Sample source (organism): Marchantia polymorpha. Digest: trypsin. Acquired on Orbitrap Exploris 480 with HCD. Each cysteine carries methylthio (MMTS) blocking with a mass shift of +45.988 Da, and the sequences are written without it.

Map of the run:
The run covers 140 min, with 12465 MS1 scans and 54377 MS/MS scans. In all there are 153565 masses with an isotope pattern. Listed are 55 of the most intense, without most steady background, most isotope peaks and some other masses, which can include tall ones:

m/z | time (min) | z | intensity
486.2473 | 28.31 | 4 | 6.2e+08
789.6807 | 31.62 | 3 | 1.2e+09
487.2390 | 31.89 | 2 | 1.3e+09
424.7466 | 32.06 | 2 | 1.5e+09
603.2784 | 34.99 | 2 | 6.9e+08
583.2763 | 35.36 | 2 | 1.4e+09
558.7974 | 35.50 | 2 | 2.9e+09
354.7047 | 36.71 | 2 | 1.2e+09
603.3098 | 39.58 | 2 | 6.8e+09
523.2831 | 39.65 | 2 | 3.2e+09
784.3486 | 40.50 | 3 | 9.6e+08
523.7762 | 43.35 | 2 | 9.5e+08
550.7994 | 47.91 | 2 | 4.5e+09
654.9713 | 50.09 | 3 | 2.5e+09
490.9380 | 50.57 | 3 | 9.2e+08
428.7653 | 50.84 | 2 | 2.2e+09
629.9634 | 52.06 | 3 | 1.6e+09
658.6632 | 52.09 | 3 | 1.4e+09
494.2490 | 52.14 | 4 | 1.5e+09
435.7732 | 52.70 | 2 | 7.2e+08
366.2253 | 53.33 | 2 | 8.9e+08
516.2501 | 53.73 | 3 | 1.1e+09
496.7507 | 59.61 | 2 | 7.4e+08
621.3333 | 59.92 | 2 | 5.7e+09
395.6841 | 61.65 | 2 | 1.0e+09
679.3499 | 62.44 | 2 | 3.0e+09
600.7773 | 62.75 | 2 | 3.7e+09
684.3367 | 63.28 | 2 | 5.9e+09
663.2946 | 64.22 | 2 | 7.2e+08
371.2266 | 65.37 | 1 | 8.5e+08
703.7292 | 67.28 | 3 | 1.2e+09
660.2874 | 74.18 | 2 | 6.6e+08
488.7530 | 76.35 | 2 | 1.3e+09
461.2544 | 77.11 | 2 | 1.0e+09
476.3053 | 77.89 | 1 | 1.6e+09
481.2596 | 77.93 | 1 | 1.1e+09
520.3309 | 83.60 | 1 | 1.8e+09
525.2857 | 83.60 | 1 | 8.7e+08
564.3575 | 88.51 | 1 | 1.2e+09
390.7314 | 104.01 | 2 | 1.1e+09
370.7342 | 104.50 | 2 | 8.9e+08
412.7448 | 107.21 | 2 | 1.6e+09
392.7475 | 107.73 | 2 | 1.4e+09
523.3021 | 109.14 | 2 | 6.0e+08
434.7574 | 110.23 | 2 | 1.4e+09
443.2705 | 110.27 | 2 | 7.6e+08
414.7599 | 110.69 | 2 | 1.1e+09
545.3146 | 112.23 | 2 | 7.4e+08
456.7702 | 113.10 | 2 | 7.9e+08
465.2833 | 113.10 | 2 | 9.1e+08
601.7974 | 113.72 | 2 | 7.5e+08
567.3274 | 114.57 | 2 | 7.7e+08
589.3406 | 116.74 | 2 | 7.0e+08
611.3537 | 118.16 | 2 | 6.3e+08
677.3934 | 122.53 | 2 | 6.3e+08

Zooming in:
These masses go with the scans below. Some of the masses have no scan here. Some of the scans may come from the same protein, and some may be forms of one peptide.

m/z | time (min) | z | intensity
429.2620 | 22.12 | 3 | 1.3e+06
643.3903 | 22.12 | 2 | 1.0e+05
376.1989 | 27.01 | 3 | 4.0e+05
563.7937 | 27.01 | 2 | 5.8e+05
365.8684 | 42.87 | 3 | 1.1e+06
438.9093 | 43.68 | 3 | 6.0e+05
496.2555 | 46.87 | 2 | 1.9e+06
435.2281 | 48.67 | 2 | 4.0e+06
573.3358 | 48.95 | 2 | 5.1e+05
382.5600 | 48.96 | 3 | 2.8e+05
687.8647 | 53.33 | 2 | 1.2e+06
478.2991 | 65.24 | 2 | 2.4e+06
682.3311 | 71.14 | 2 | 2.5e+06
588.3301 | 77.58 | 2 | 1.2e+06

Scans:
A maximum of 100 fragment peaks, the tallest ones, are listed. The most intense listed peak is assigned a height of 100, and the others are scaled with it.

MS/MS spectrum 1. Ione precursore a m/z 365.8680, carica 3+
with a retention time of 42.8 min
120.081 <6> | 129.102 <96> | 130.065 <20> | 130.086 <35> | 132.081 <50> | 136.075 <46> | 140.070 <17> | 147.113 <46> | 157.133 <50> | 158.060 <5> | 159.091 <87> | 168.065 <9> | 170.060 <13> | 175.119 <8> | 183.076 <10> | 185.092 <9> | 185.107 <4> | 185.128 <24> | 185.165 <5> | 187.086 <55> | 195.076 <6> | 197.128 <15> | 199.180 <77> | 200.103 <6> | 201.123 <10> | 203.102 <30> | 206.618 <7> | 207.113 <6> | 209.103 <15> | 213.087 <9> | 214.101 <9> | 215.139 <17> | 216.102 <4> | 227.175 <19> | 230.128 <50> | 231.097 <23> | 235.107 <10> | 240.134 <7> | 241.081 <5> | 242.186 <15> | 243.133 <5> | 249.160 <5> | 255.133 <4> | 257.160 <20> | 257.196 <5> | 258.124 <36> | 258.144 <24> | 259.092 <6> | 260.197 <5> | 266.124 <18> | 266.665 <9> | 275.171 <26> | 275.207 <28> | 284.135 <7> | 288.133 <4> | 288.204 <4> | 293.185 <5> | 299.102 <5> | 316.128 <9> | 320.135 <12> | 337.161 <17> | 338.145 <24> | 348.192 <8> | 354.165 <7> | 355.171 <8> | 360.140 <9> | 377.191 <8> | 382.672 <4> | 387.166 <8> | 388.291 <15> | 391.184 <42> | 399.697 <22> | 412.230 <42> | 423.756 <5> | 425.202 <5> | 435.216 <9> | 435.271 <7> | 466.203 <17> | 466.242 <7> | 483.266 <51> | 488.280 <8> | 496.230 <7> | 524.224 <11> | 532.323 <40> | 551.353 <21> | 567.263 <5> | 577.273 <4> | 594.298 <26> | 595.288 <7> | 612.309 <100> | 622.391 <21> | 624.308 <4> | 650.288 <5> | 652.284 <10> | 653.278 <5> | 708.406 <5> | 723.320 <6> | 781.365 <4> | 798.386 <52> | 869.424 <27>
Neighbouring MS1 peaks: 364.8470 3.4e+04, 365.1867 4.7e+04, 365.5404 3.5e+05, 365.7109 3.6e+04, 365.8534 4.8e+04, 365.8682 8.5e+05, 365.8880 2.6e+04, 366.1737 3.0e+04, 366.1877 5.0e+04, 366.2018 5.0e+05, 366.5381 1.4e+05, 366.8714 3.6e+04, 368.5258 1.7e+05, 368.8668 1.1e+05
Call: ILAWEAHQK (near certain, 99%)
Labelled peaks: 129.10 -> y1-H2O, 130.09 -> y1-NH3, 147.11 -> y1, 159.09 -> Imm-W, 199.18 -> a2, 206.62 -> y3++, 227.18 -> b2, 257.16 -> y2-H2O, 258.14 -> y2-NH3, 275.17 -> y2, 320.14 -> internal EAH-H2O, 337.16 -> internal AHQ, 338.15 -> internal EAH, 387.17 -> internal AWE, 391.18 -> y6-NH3++, 399.70 -> y6++, 412.23 -> y3, 435.22 -> y7++, 466.20 -> internal EAHQ, 466.24 -> y4-NH3, 483.27 -> y4, 524.22 -> internal WEAH, 594.30 -> y5-H2O, 595.29 -> y5-NH3, 612.31 -> y5, 781.37 -> y6-NH3, 798.39 -> y6, 869.42 -> y7

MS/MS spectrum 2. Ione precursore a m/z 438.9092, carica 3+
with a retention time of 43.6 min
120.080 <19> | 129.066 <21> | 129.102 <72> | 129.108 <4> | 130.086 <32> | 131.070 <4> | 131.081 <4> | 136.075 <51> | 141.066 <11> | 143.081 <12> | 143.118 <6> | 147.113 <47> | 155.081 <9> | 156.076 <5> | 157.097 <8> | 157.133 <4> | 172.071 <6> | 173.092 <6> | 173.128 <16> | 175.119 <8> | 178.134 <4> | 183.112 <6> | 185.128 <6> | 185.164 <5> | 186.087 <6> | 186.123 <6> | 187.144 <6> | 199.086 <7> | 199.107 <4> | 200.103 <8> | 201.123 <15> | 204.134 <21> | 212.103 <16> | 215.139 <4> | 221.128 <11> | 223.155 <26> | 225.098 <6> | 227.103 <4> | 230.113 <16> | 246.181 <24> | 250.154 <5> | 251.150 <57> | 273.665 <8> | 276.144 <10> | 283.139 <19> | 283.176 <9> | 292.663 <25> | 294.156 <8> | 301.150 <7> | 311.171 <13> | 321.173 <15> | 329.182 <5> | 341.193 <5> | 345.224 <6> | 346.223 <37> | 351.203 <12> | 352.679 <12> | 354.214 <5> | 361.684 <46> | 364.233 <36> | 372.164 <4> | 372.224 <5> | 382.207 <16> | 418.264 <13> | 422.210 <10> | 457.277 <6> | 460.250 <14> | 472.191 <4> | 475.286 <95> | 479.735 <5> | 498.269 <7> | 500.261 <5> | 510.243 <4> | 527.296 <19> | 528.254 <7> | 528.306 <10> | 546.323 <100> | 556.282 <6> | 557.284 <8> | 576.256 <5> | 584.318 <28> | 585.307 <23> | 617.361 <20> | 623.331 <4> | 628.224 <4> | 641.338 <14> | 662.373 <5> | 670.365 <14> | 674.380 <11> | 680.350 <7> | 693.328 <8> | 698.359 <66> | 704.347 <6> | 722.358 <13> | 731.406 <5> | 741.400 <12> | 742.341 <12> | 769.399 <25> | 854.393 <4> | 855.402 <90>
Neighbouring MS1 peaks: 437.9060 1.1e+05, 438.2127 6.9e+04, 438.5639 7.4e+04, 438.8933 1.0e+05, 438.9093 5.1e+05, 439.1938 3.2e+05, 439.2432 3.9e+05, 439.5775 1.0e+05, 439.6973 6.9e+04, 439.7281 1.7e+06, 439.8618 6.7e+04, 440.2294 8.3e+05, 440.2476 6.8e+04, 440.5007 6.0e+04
Call: HLLYGGGAAGATVK (near certain, 99%)
Labelled peaks: 129.07 -> internal GA, 129.10 -> y1-H2O, 130.09 -> y1-NH3, 136.08 -> Imm-Y, 143.08 -> internal AA, 147.11 -> y1, 155.08 -> internal AT-H2O, 172.07 -> internal GGG, 173.09 -> internal AT, 186.09 -> internal GGA, 200.10 -> internal GAA, 201.12 -> y4-NH3++, 212.10 -> internal GAT-H2O, 223.16 -> a2, 230.11 -> internal GAT, 246.18 -> y2, 251.15 -> b2, 273.67 -> y6++, 292.66 -> b5++, 301.15 -> internal AGAT, 321.17 -> b6++, 329.18 -> y8-NH3++, 346.22 -> b3-H2O, 364.23 -> b3, 418.26 -> y4, 457.28 -> y5-H2O, 475.29 -> y5, 527.30 -> b4, 546.32 -> y6, 584.32 -> b5, 617.36 -> y7, 623.33 -> b6-H2O, 641.34 -> b6, 670.37 -> a7, 674.38 -> y8, 680.35 -> b7-H2O, 698.36 -> b7, 731.41 -> y9, 741.40 -> a8, 769.40 -> b8

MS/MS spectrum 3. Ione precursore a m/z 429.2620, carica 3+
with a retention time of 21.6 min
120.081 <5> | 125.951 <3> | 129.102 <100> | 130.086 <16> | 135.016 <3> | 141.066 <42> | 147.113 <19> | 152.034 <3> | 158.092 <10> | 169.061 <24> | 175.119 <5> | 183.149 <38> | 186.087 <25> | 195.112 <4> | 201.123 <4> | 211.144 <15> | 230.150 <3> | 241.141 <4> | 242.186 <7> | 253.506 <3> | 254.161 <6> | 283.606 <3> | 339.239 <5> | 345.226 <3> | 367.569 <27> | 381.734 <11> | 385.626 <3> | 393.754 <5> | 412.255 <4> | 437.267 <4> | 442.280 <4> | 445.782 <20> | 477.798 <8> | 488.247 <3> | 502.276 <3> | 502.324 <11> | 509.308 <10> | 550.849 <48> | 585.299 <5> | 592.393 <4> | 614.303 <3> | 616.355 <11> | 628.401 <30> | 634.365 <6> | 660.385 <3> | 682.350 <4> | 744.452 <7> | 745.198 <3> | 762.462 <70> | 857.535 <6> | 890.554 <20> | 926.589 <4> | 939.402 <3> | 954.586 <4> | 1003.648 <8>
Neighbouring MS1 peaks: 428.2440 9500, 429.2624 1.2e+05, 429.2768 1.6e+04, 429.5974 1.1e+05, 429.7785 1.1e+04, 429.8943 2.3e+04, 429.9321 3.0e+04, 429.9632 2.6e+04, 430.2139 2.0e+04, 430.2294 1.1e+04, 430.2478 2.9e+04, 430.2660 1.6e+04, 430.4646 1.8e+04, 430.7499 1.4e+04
Call: ANPLKPRPPPAK (near certain, 99%)
Labelled peaks: 129.10 -> y1-H2O, 130.09 -> y1-NH3, 147.11 -> y1, 158.09 -> a2, 169.06 -> b2-NH3, 183.15 -> internal PL-CO, 186.09 -> b2, 195.11 -> internal PP, 201.12 -> y2-NH3, 211.14 -> internal PL, 242.19 -> internal LK, 254.16 -> internal PR, 339.24 -> internal PLK, 367.57 -> y10+++, 381.73 -> y7++, 412.26 -> y4, 437.27 -> y8-NH3++, 445.78 -> y8++, 502.32 -> y9++, 509.31 -> y5, 550.85 -> y10++, 592.39 -> internal PLKPR, 616.36 -> internal PRPPPA, 762.46 -> y7, 890.55 -> y8, 1003.65 -> y9

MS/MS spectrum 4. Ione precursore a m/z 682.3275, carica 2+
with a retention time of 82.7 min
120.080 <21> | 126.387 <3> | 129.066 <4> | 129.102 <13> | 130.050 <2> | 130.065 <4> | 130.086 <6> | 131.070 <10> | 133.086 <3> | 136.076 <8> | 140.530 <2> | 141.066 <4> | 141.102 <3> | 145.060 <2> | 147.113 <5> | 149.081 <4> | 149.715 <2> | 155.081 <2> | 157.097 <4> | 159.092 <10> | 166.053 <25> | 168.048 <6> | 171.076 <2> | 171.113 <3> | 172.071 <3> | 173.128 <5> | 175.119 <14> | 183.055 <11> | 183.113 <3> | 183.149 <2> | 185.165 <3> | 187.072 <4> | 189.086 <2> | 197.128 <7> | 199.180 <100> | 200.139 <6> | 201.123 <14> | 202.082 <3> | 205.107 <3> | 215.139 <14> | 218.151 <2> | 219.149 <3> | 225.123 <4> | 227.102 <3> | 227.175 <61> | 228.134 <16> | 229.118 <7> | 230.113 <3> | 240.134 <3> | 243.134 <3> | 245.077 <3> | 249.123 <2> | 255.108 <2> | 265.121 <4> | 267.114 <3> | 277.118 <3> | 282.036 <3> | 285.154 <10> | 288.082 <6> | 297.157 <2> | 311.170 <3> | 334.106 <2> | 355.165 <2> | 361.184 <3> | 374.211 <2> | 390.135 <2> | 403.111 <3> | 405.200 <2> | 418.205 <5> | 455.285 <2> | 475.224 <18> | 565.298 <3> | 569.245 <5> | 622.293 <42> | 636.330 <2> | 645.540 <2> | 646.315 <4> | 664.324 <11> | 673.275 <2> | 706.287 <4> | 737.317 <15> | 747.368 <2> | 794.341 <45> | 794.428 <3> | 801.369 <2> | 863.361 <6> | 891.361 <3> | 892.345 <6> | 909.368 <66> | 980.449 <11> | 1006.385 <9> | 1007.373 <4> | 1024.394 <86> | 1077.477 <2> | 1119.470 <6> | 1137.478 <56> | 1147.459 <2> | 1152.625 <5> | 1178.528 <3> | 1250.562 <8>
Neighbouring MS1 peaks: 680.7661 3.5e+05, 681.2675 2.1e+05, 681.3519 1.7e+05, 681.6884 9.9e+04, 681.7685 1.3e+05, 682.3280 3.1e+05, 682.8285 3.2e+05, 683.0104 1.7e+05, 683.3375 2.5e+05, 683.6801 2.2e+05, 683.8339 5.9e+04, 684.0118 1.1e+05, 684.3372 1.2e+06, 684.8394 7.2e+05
Call: LLLDN[+0.9840]GDFGGGER (near certain, 99%)
Labelled peaks: 120.08 -> Imm-F, 172.07 -> internal GGG, 175.12 -> y1, 187.07 -> internal GE, 199.18 -> a2, 201.12 -> internal LD-CO, 227.18 -> b2, 229.12 -> internal LD, 288.08 -> internal DN[+0.9840]G, 361.18 -> y3, 403.11 -> internal DN[+0.9840]GD, 418.21 -> y4, 455.29 -> b4, 475.22 -> y5, 569.25 -> y11++, 622.29 -> y6, 737.32 -> y7, 794.34 -> y8, 891.36 -> y9-H2O, 892.35 -> y9-NH3, 909.37 -> y9, 1006.39 -> y10-H2O, 1007.37 -> y10-NH3, 1024.39 -> y10, 1119.47 -> y11-H2O, 1137.48 -> y11, 1250.56 -> y12

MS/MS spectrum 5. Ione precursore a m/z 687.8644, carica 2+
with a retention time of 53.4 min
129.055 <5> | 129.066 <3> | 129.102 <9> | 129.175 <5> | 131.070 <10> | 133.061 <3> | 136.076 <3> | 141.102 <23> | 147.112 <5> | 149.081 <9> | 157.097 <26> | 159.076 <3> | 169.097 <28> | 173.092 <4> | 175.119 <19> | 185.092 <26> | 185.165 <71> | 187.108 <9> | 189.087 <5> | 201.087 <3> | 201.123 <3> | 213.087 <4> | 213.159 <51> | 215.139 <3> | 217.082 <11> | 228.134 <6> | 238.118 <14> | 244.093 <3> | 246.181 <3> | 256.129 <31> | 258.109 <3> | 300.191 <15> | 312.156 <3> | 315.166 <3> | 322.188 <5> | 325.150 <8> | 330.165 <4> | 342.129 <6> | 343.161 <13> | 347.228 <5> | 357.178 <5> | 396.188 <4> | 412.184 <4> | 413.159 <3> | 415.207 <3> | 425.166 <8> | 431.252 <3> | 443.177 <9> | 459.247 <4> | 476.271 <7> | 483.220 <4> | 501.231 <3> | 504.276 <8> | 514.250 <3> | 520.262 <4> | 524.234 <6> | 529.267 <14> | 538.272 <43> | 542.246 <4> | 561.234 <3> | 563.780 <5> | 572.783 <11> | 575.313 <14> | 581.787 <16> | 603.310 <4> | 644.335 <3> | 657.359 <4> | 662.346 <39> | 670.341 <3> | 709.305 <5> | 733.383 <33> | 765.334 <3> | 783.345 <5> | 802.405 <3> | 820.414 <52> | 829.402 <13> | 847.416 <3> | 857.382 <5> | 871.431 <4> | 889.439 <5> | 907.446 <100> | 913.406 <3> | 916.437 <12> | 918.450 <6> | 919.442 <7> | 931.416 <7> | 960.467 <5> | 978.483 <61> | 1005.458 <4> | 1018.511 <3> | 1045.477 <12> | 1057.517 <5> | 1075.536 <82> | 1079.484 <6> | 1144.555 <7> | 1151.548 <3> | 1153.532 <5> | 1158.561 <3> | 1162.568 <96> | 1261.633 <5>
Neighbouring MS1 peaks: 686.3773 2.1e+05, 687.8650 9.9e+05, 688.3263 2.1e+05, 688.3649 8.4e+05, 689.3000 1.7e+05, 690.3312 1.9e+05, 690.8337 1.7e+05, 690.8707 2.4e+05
Call: IVSPASSASASLER (near certain, 99%)
Labelled peaks: 141.10 -> internal PA-CO, 157.10 -> internal SP-CO, 159.08 -> internal AS, 169.10 -> internal PA, 175.12 -> y1, 185.09 -> internal SP, 185.17 -> a2, 187.11 -> internal VS, 201.12 -> internal SL, 213.16 -> b2, 238.12 -> internal SPA-H2O, 256.13 -> internal SPA, 300.19 -> b3, 312.16 -> internal SLE-H2O, 330.17 -> internal SLE, 343.16 -> internal SPAS, 501.23 -> internal PASSAS, 504.28 -> y4, 529.27 -> y11-H2O++, 538.27 -> y11++, 572.78 -> y12-H2O++, 575.31 -> y5, 581.79 -> y12++, 644.34 -> y6-H2O, 662.35 -> y6, 733.38 -> y7, 802.41 -> y8-H2O, 820.41 -> y8, 889.44 -> y9-H2O, 907.45 -> y9, 960.47 -> y10-H2O, 978.48 -> y10, 1057.52 -> y11-H2O, 1075.54 -> y11, 1144.56 -> y12-H2O, 1162.57 -> y12, 1261.63 -> y13

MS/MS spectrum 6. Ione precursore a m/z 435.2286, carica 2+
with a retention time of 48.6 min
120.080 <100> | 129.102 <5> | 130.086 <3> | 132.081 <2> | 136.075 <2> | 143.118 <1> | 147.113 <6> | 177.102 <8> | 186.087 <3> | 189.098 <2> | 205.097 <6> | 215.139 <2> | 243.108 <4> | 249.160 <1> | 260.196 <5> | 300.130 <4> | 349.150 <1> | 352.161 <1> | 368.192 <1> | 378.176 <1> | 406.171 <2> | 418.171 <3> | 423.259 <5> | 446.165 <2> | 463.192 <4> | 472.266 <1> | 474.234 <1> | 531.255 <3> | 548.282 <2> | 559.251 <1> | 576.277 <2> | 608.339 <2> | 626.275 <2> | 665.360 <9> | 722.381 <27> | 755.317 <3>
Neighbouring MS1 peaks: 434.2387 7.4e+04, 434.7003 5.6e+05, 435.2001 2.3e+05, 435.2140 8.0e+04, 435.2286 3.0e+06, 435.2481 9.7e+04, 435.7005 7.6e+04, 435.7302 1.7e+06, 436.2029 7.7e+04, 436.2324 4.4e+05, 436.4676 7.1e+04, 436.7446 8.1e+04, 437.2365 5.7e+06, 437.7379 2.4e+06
Call: FGGGQYLK (near certain, 99%)
Labelled peaks: 120.08 -> Imm-F, 129.10 -> y1-H2O, 130.09 -> y1-NH3, 136.08 -> Imm-Y, 147.11 -> y1, 177.10 -> a2, 186.09 -> internal GQ, 205.10 -> b2, 243.11 -> internal GGQ, 260.20 -> y2, 300.13 -> internal GGGQ, 349.15 -> internal GQY, 406.17 -> internal GGQY, 423.26 -> y3, 608.34 -> y5, 665.36 -> y6, 722.38 -> y7

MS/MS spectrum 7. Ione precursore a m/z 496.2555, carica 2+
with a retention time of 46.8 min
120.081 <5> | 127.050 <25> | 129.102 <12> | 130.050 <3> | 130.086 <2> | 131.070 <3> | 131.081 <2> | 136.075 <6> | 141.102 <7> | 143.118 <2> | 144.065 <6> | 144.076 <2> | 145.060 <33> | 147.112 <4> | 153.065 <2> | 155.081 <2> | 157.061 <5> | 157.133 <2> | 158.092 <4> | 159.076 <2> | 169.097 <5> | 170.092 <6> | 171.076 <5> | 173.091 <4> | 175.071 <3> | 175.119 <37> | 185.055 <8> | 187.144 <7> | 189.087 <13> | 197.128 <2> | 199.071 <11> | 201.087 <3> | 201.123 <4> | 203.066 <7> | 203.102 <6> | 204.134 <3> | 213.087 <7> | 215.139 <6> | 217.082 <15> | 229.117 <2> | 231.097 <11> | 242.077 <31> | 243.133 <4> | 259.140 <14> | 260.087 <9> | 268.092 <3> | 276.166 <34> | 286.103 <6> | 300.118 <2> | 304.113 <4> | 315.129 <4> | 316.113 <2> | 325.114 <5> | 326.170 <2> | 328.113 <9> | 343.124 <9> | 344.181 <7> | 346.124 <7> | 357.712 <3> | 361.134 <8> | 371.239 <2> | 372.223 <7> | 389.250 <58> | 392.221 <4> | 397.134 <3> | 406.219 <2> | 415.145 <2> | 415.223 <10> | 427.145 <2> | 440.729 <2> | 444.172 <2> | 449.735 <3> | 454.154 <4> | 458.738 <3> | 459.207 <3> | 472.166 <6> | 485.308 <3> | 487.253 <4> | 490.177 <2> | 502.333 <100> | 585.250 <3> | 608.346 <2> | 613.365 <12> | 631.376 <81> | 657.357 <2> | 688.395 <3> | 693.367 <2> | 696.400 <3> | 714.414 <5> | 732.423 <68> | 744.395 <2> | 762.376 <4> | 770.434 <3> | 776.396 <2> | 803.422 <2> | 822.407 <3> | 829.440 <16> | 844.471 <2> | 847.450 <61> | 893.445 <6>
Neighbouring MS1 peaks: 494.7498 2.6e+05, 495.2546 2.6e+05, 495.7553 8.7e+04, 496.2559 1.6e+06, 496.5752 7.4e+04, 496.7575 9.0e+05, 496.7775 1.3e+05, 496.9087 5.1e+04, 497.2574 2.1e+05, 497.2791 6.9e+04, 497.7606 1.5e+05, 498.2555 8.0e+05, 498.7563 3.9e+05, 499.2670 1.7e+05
Call: GSDTELLTR (near certain, 99%)
Labelled peaks: 127.05 -> b2-H2O, 145.06 -> b2, 158.09 -> y1-NH3, 175.07 -> internal SD-CO, 175.12 -> y1, 185.06 -> internal SD-H2O, 187.14 -> internal LT-CO, 189.09 -> internal DT-CO, 197.13 -> internal LT-H2O, 199.07 -> internal DT-H2O, 203.07 -> internal SD, 203.10 -> internal TE-CO, 213.09 -> internal TE-H2O, 215.14 -> internal LT, 217.08 -> internal DT, 231.10 -> internal TE, 242.08 -> b3-H2O, 243.13 -> internal EL, 259.14 -> y2-NH3, 260.09 -> b3, 276.17 -> y2, 286.10 -> internal SDT-H2O, 304.11 -> internal SDT, 326.17 -> internal TEL-H2O, 328.11 -> internal DTE-H2O, 343.12 -> b4-H2O, 344.18 -> internal TEL, 346.12 -> internal DTE, 357.71 -> y6-H2O++, 361.13 -> b4, 371.24 -> y3-H2O, 372.22 -> y3-NH3, 389.25 -> y3, 415.22 -> y7-H2O++, 458.74 -> y8-H2O++, 459.21 -> internal DTEL, 472.17 -> b5-H2O, 485.31 -> y4-NH3, 487.25 -> precursor-H2O++, 490.18 -> b5, 502.33 -> y4, 585.25 -> b6-H2O, 613.37 -> y5-H2O, 631.38 -> y5, 714.41 -> y6-H2O, 732.42 -> y6, 829.44 -> y7-H2O, 847.45 -> y7

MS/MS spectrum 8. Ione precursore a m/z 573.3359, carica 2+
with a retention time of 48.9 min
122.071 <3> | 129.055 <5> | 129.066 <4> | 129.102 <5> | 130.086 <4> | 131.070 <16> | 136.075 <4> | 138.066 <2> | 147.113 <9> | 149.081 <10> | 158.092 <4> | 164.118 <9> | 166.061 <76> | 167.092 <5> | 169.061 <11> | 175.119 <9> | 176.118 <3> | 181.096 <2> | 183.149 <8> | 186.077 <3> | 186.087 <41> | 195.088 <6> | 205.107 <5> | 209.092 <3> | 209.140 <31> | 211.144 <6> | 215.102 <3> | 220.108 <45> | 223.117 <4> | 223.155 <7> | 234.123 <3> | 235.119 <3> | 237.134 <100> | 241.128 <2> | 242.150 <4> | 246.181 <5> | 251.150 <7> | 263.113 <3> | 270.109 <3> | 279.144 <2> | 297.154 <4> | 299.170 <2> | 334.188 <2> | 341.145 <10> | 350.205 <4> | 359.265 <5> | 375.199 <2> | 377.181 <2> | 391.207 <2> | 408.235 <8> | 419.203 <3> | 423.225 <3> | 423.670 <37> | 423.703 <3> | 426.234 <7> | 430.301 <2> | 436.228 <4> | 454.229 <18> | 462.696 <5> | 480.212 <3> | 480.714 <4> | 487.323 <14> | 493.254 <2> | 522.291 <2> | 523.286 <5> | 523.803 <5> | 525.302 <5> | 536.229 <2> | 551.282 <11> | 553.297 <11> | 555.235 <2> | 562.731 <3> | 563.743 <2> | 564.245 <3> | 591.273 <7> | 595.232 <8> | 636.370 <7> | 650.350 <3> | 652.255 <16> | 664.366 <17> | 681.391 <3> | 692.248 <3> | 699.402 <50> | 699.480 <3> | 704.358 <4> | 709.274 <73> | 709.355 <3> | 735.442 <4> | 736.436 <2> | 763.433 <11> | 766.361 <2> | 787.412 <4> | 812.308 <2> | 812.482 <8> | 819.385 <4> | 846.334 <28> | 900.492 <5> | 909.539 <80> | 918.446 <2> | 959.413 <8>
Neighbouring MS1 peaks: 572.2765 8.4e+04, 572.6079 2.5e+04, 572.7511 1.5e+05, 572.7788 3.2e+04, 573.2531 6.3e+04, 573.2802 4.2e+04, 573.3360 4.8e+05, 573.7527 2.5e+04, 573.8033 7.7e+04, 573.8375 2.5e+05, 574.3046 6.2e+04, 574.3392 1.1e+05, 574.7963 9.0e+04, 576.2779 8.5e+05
Call: VHPLPDGALVK (near certain, 99%)
Labelled peaks: 129.10 -> y1-H2O, 130.09 -> y1-NH3, 147.11 -> y1, 209.14 -> a2, 237.13 -> b2, 242.15 -> internal GAL, 246.18 -> y2, 270.11 -> internal PDG, 334.19 -> b3, 341.15 -> internal PDGA, 350.21 -> y7++, 359.27 -> y3, 423.23 -> internal PLPD, 430.30 -> y4, 454.23 -> internal PDGAL, 487.32 -> y5, 523.80 -> y10++, 551.28 -> internal PLPDGA, 553.30 -> internal PDGALV, 681.39 -> y7-H2O, 699.40 -> y7, 787.41 -> b8, 812.48 -> y8, 900.49 -> b9, 909.54 -> y9

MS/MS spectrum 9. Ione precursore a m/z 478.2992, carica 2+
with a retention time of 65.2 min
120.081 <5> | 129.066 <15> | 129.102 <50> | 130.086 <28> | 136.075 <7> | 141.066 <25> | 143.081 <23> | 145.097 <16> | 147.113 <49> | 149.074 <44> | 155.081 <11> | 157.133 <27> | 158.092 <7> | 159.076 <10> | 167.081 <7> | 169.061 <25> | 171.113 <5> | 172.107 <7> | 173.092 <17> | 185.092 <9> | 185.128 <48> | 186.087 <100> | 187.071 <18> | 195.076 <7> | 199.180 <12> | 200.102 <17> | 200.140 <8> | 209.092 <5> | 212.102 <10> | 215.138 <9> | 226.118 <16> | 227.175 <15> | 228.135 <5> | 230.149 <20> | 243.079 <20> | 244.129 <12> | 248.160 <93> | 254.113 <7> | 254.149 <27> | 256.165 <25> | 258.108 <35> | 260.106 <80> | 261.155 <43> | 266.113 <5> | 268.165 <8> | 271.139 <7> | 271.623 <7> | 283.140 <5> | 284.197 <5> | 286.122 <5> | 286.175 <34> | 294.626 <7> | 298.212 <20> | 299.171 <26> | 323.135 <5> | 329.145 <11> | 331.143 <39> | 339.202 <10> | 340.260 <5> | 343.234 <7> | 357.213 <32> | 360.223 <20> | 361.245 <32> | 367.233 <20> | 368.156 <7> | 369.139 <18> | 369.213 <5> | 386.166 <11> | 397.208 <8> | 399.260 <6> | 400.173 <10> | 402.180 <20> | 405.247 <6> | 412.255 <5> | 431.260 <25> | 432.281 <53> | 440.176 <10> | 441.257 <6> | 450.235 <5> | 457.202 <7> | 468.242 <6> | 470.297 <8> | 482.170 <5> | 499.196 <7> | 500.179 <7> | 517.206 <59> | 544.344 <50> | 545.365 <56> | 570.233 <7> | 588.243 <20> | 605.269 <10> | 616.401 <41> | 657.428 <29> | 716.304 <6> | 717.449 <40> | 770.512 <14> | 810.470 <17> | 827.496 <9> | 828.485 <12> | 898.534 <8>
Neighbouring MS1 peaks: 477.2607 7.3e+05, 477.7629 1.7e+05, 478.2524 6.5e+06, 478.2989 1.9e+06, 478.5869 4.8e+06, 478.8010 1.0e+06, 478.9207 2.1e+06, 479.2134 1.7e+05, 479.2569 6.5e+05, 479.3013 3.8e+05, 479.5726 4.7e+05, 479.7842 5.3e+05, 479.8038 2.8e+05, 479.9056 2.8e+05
Call: ANLLLAVNK (near certain, 99%)
Labelled peaks: 129.10 -> y1-H2O, 130.09 -> y1-NH3, 147.11 -> y1, 158.09 -> a2, 169.06 -> b2-NH3, 186.09 -> b2, 244.13 -> y2-NH3, 261.16 -> y2, 284.20 -> internal LAV, 298.21 -> internal LLA, 299.17 -> b3, 340.26 -> internal LLL, 360.22 -> y3, 412.26 -> b4, 431.26 -> y4, 544.34 -> y5, 657.43 -> y6, 770.51 -> y7
Further peaks fit a co-eluting peptide: MQAADAQTALAITK, charge 3, m/z 478.25; its peaks: 248.16 -> y2, 260.11 -> b2, 331.14 -> b3, 361.25 -> y3, 402.18 -> b4, 432.28 -> y4, 517.21 -> b5, 545.37 -> y5, 588.24 -> b6, 616.40 -> y6, 716.30 -> b7, 717.45 -> y7

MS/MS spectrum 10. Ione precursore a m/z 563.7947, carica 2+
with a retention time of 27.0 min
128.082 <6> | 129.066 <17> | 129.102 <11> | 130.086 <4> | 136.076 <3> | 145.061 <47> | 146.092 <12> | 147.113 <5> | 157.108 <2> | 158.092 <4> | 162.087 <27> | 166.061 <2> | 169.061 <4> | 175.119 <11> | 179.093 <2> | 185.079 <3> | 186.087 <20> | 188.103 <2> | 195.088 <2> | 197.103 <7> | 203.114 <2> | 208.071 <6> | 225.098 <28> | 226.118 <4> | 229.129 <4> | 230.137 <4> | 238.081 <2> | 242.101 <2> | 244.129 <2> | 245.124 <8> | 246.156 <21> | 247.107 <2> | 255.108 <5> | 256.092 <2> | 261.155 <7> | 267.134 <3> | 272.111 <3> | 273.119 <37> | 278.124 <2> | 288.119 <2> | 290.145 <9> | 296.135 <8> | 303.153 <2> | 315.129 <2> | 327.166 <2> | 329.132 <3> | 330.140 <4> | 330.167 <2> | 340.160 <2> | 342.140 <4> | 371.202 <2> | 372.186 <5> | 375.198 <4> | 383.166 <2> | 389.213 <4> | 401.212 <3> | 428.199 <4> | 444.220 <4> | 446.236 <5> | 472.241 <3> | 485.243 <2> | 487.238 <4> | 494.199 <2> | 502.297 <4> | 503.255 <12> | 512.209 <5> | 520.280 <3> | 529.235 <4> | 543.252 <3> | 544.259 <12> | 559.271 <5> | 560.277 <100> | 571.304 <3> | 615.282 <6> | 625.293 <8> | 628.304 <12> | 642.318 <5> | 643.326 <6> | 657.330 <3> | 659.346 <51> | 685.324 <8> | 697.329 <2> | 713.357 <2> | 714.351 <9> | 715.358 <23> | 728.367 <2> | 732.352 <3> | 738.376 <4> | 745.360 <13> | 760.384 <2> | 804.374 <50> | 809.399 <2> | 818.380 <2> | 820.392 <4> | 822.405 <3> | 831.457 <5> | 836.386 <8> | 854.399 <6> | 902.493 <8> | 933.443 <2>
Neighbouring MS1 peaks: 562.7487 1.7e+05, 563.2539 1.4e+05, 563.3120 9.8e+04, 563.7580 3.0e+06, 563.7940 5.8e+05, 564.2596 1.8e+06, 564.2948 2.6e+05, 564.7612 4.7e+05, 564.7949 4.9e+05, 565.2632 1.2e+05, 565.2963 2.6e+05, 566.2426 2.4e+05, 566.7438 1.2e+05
Call: SHASEILQNK (very likely, 90%)
Labelled peaks: 129.10 -> y1-H2O, 130.09 -> y1-NH3, 147.11 -> y1, 197.10 -> a2, 225.10 -> b2, 244.13 -> y2-NH3, 261.16 -> y2, 278.12 -> b3-H2O, 296.14 -> b3, 371.20 -> y3-H2O, 372.19 -> y3-NH3, 383.17 -> b4, 389.21 -> y3, 494.20 -> b5-H2O, 502.30 -> y4, 512.21 -> b5, 520.28 -> y9++, 625.29 -> b6, 738.38 -> b7, 831.46 -> y7, 902.49 -> y8

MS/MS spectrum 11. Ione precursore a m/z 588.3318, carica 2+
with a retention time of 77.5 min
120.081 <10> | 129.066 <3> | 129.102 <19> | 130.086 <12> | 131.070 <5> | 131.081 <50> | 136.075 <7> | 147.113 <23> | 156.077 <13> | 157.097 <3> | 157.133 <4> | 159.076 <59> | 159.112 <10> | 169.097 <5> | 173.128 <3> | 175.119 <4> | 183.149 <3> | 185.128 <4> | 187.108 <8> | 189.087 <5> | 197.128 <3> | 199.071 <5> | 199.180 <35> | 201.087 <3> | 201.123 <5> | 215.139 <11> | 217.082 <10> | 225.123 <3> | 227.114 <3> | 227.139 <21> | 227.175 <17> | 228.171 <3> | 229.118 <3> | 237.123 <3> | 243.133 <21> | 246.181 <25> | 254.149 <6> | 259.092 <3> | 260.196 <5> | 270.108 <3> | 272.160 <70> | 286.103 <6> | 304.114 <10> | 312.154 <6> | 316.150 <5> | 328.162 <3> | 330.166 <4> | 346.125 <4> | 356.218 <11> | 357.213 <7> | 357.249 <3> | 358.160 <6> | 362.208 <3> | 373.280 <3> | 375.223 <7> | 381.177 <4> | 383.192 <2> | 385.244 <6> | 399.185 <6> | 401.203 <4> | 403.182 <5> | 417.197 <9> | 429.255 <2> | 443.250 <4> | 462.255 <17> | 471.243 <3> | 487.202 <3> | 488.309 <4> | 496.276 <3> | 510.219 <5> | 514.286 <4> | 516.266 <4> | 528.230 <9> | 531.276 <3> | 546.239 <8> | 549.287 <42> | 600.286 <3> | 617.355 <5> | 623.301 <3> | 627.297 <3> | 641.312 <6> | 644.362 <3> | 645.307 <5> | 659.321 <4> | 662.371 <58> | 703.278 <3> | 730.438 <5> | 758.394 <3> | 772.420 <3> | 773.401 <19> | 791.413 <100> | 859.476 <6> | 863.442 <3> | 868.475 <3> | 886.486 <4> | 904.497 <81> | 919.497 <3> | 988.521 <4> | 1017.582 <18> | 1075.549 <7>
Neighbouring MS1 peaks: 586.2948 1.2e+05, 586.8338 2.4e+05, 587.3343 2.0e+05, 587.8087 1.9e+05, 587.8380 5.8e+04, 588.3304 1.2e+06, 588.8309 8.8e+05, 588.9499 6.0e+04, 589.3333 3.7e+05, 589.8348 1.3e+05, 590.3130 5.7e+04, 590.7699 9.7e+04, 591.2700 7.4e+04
Call: SALLELSSEVK (very likely, 90%)
Labelled peaks: 129.10 -> y1-H2O, 130.09 -> y1-NH3, 131.08 -> a2, 147.11 -> y1, 157.13 -> internal AL-CO, 159.08 -> b2, 173.13 -> internal LS-CO, 185.13 -> internal AL, 189.09 -> internal SE-CO, 199.07 -> internal SE-H2O, 199.18 -> internal LL-CO, 201.12 -> internal LS, 215.14 -> internal LE-CO, 217.08 -> internal SE, 225.12 -> internal LE-H2O, 227.18 -> internal LL, 228.17 -> y2-H2O, 229.12 -> internal EV, 243.13 -> internal LE, 246.18 -> y2, 254.15 -> b3-H2O, 272.16 -> b3, 286.10 -> internal SSE-H2O, 304.11 -> internal SSE, 312.15 -> internal ELS-H2O, 316.15 -> internal SEV, 330.17 -> internal ELS, 356.22 -> internal LLE, 357.21 -> y3-H2O, 357.25 -> a4, 375.22 -> y3, 385.24 -> b4, 403.18 -> internal SSEV, 417.20 -> internal ELSS, 443.25 -> internal LELS, 462.26 -> y4, 496.28 -> b5-H2O, 514.29 -> b5, 531.28 -> y5-H2O, 549.29 -> y5, 644.36 -> y6-H2O, 662.37 -> y6, 773.40 -> y7-H2O, 791.41 -> y7, 886.49 -> y8-H2O, 904.50 -> y8, 1017.58 -> y9

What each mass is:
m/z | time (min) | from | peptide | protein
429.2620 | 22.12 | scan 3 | ANPLKPRPPPAK | Remorin C-terminal domain-containing protein (A0AAF6AVE2)
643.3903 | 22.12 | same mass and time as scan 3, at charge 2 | ANPLKPRPPPAK | Remorin C-terminal domain-containing protein (A0AAF6AVE2)
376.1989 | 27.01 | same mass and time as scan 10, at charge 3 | SHASEILQNK | Remorin C-terminal domain-containing protein (A0AAF6AVE2)
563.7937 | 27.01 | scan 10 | SHASEILQNK | Remorin C-terminal domain-containing protein (A0AAF6AVE2)
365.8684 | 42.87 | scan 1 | ILAWEAHQK | Remorin C-terminal domain-containing protein (A0AAF6AVE2)
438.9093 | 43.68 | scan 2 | HLLYGGGAAGATVK | Remorin C-terminal domain-containing protein (A0AAF6AVE2)
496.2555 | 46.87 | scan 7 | GSDTELLTR | Remorin C-terminal domain-containing protein (A0AAF6AVE2)
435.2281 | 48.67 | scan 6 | FGGGQYLK | Remorin C-terminal domain-containing protein (A0AAF6AVE2)
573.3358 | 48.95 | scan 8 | VHPLPDGALVK | Remorin C-terminal domain-containing protein (A0AAF6AVE2)
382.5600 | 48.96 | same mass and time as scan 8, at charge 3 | VHPLPDGALVK | Remorin C-terminal domain-containing protein (A0AAF6AVE2)
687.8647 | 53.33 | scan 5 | IVSPASSASASLER | Remorin C-terminal domain-containing protein (A0AAF6AVE2)
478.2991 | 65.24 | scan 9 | ANLLLAVNK | Remorin C-terminal domain-containing protein (A0AAF6AVE2)
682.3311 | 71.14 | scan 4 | LLLDN[+0.9840]GDFGGGER | Remorin C-terminal domain-containing protein (A0AAF6AVE2)
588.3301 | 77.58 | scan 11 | SALLELSSEVK | Remorin C-terminal domain-containing protein (A0AAF6AVE2)

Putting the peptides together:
- Scans 1, 2, 3, 4, 5, 6, 7, 8, 9, 10 and 11: 11 peptides of Remorin C-terminal domain-containing protein (Mp_1g28990, A0AAF6AVE2). These scans cover residues 47-60, 163-171, 232-242, 324-337, 346-365, 446-458, 545-564, 782-790 and 809-818 of its 875 residues.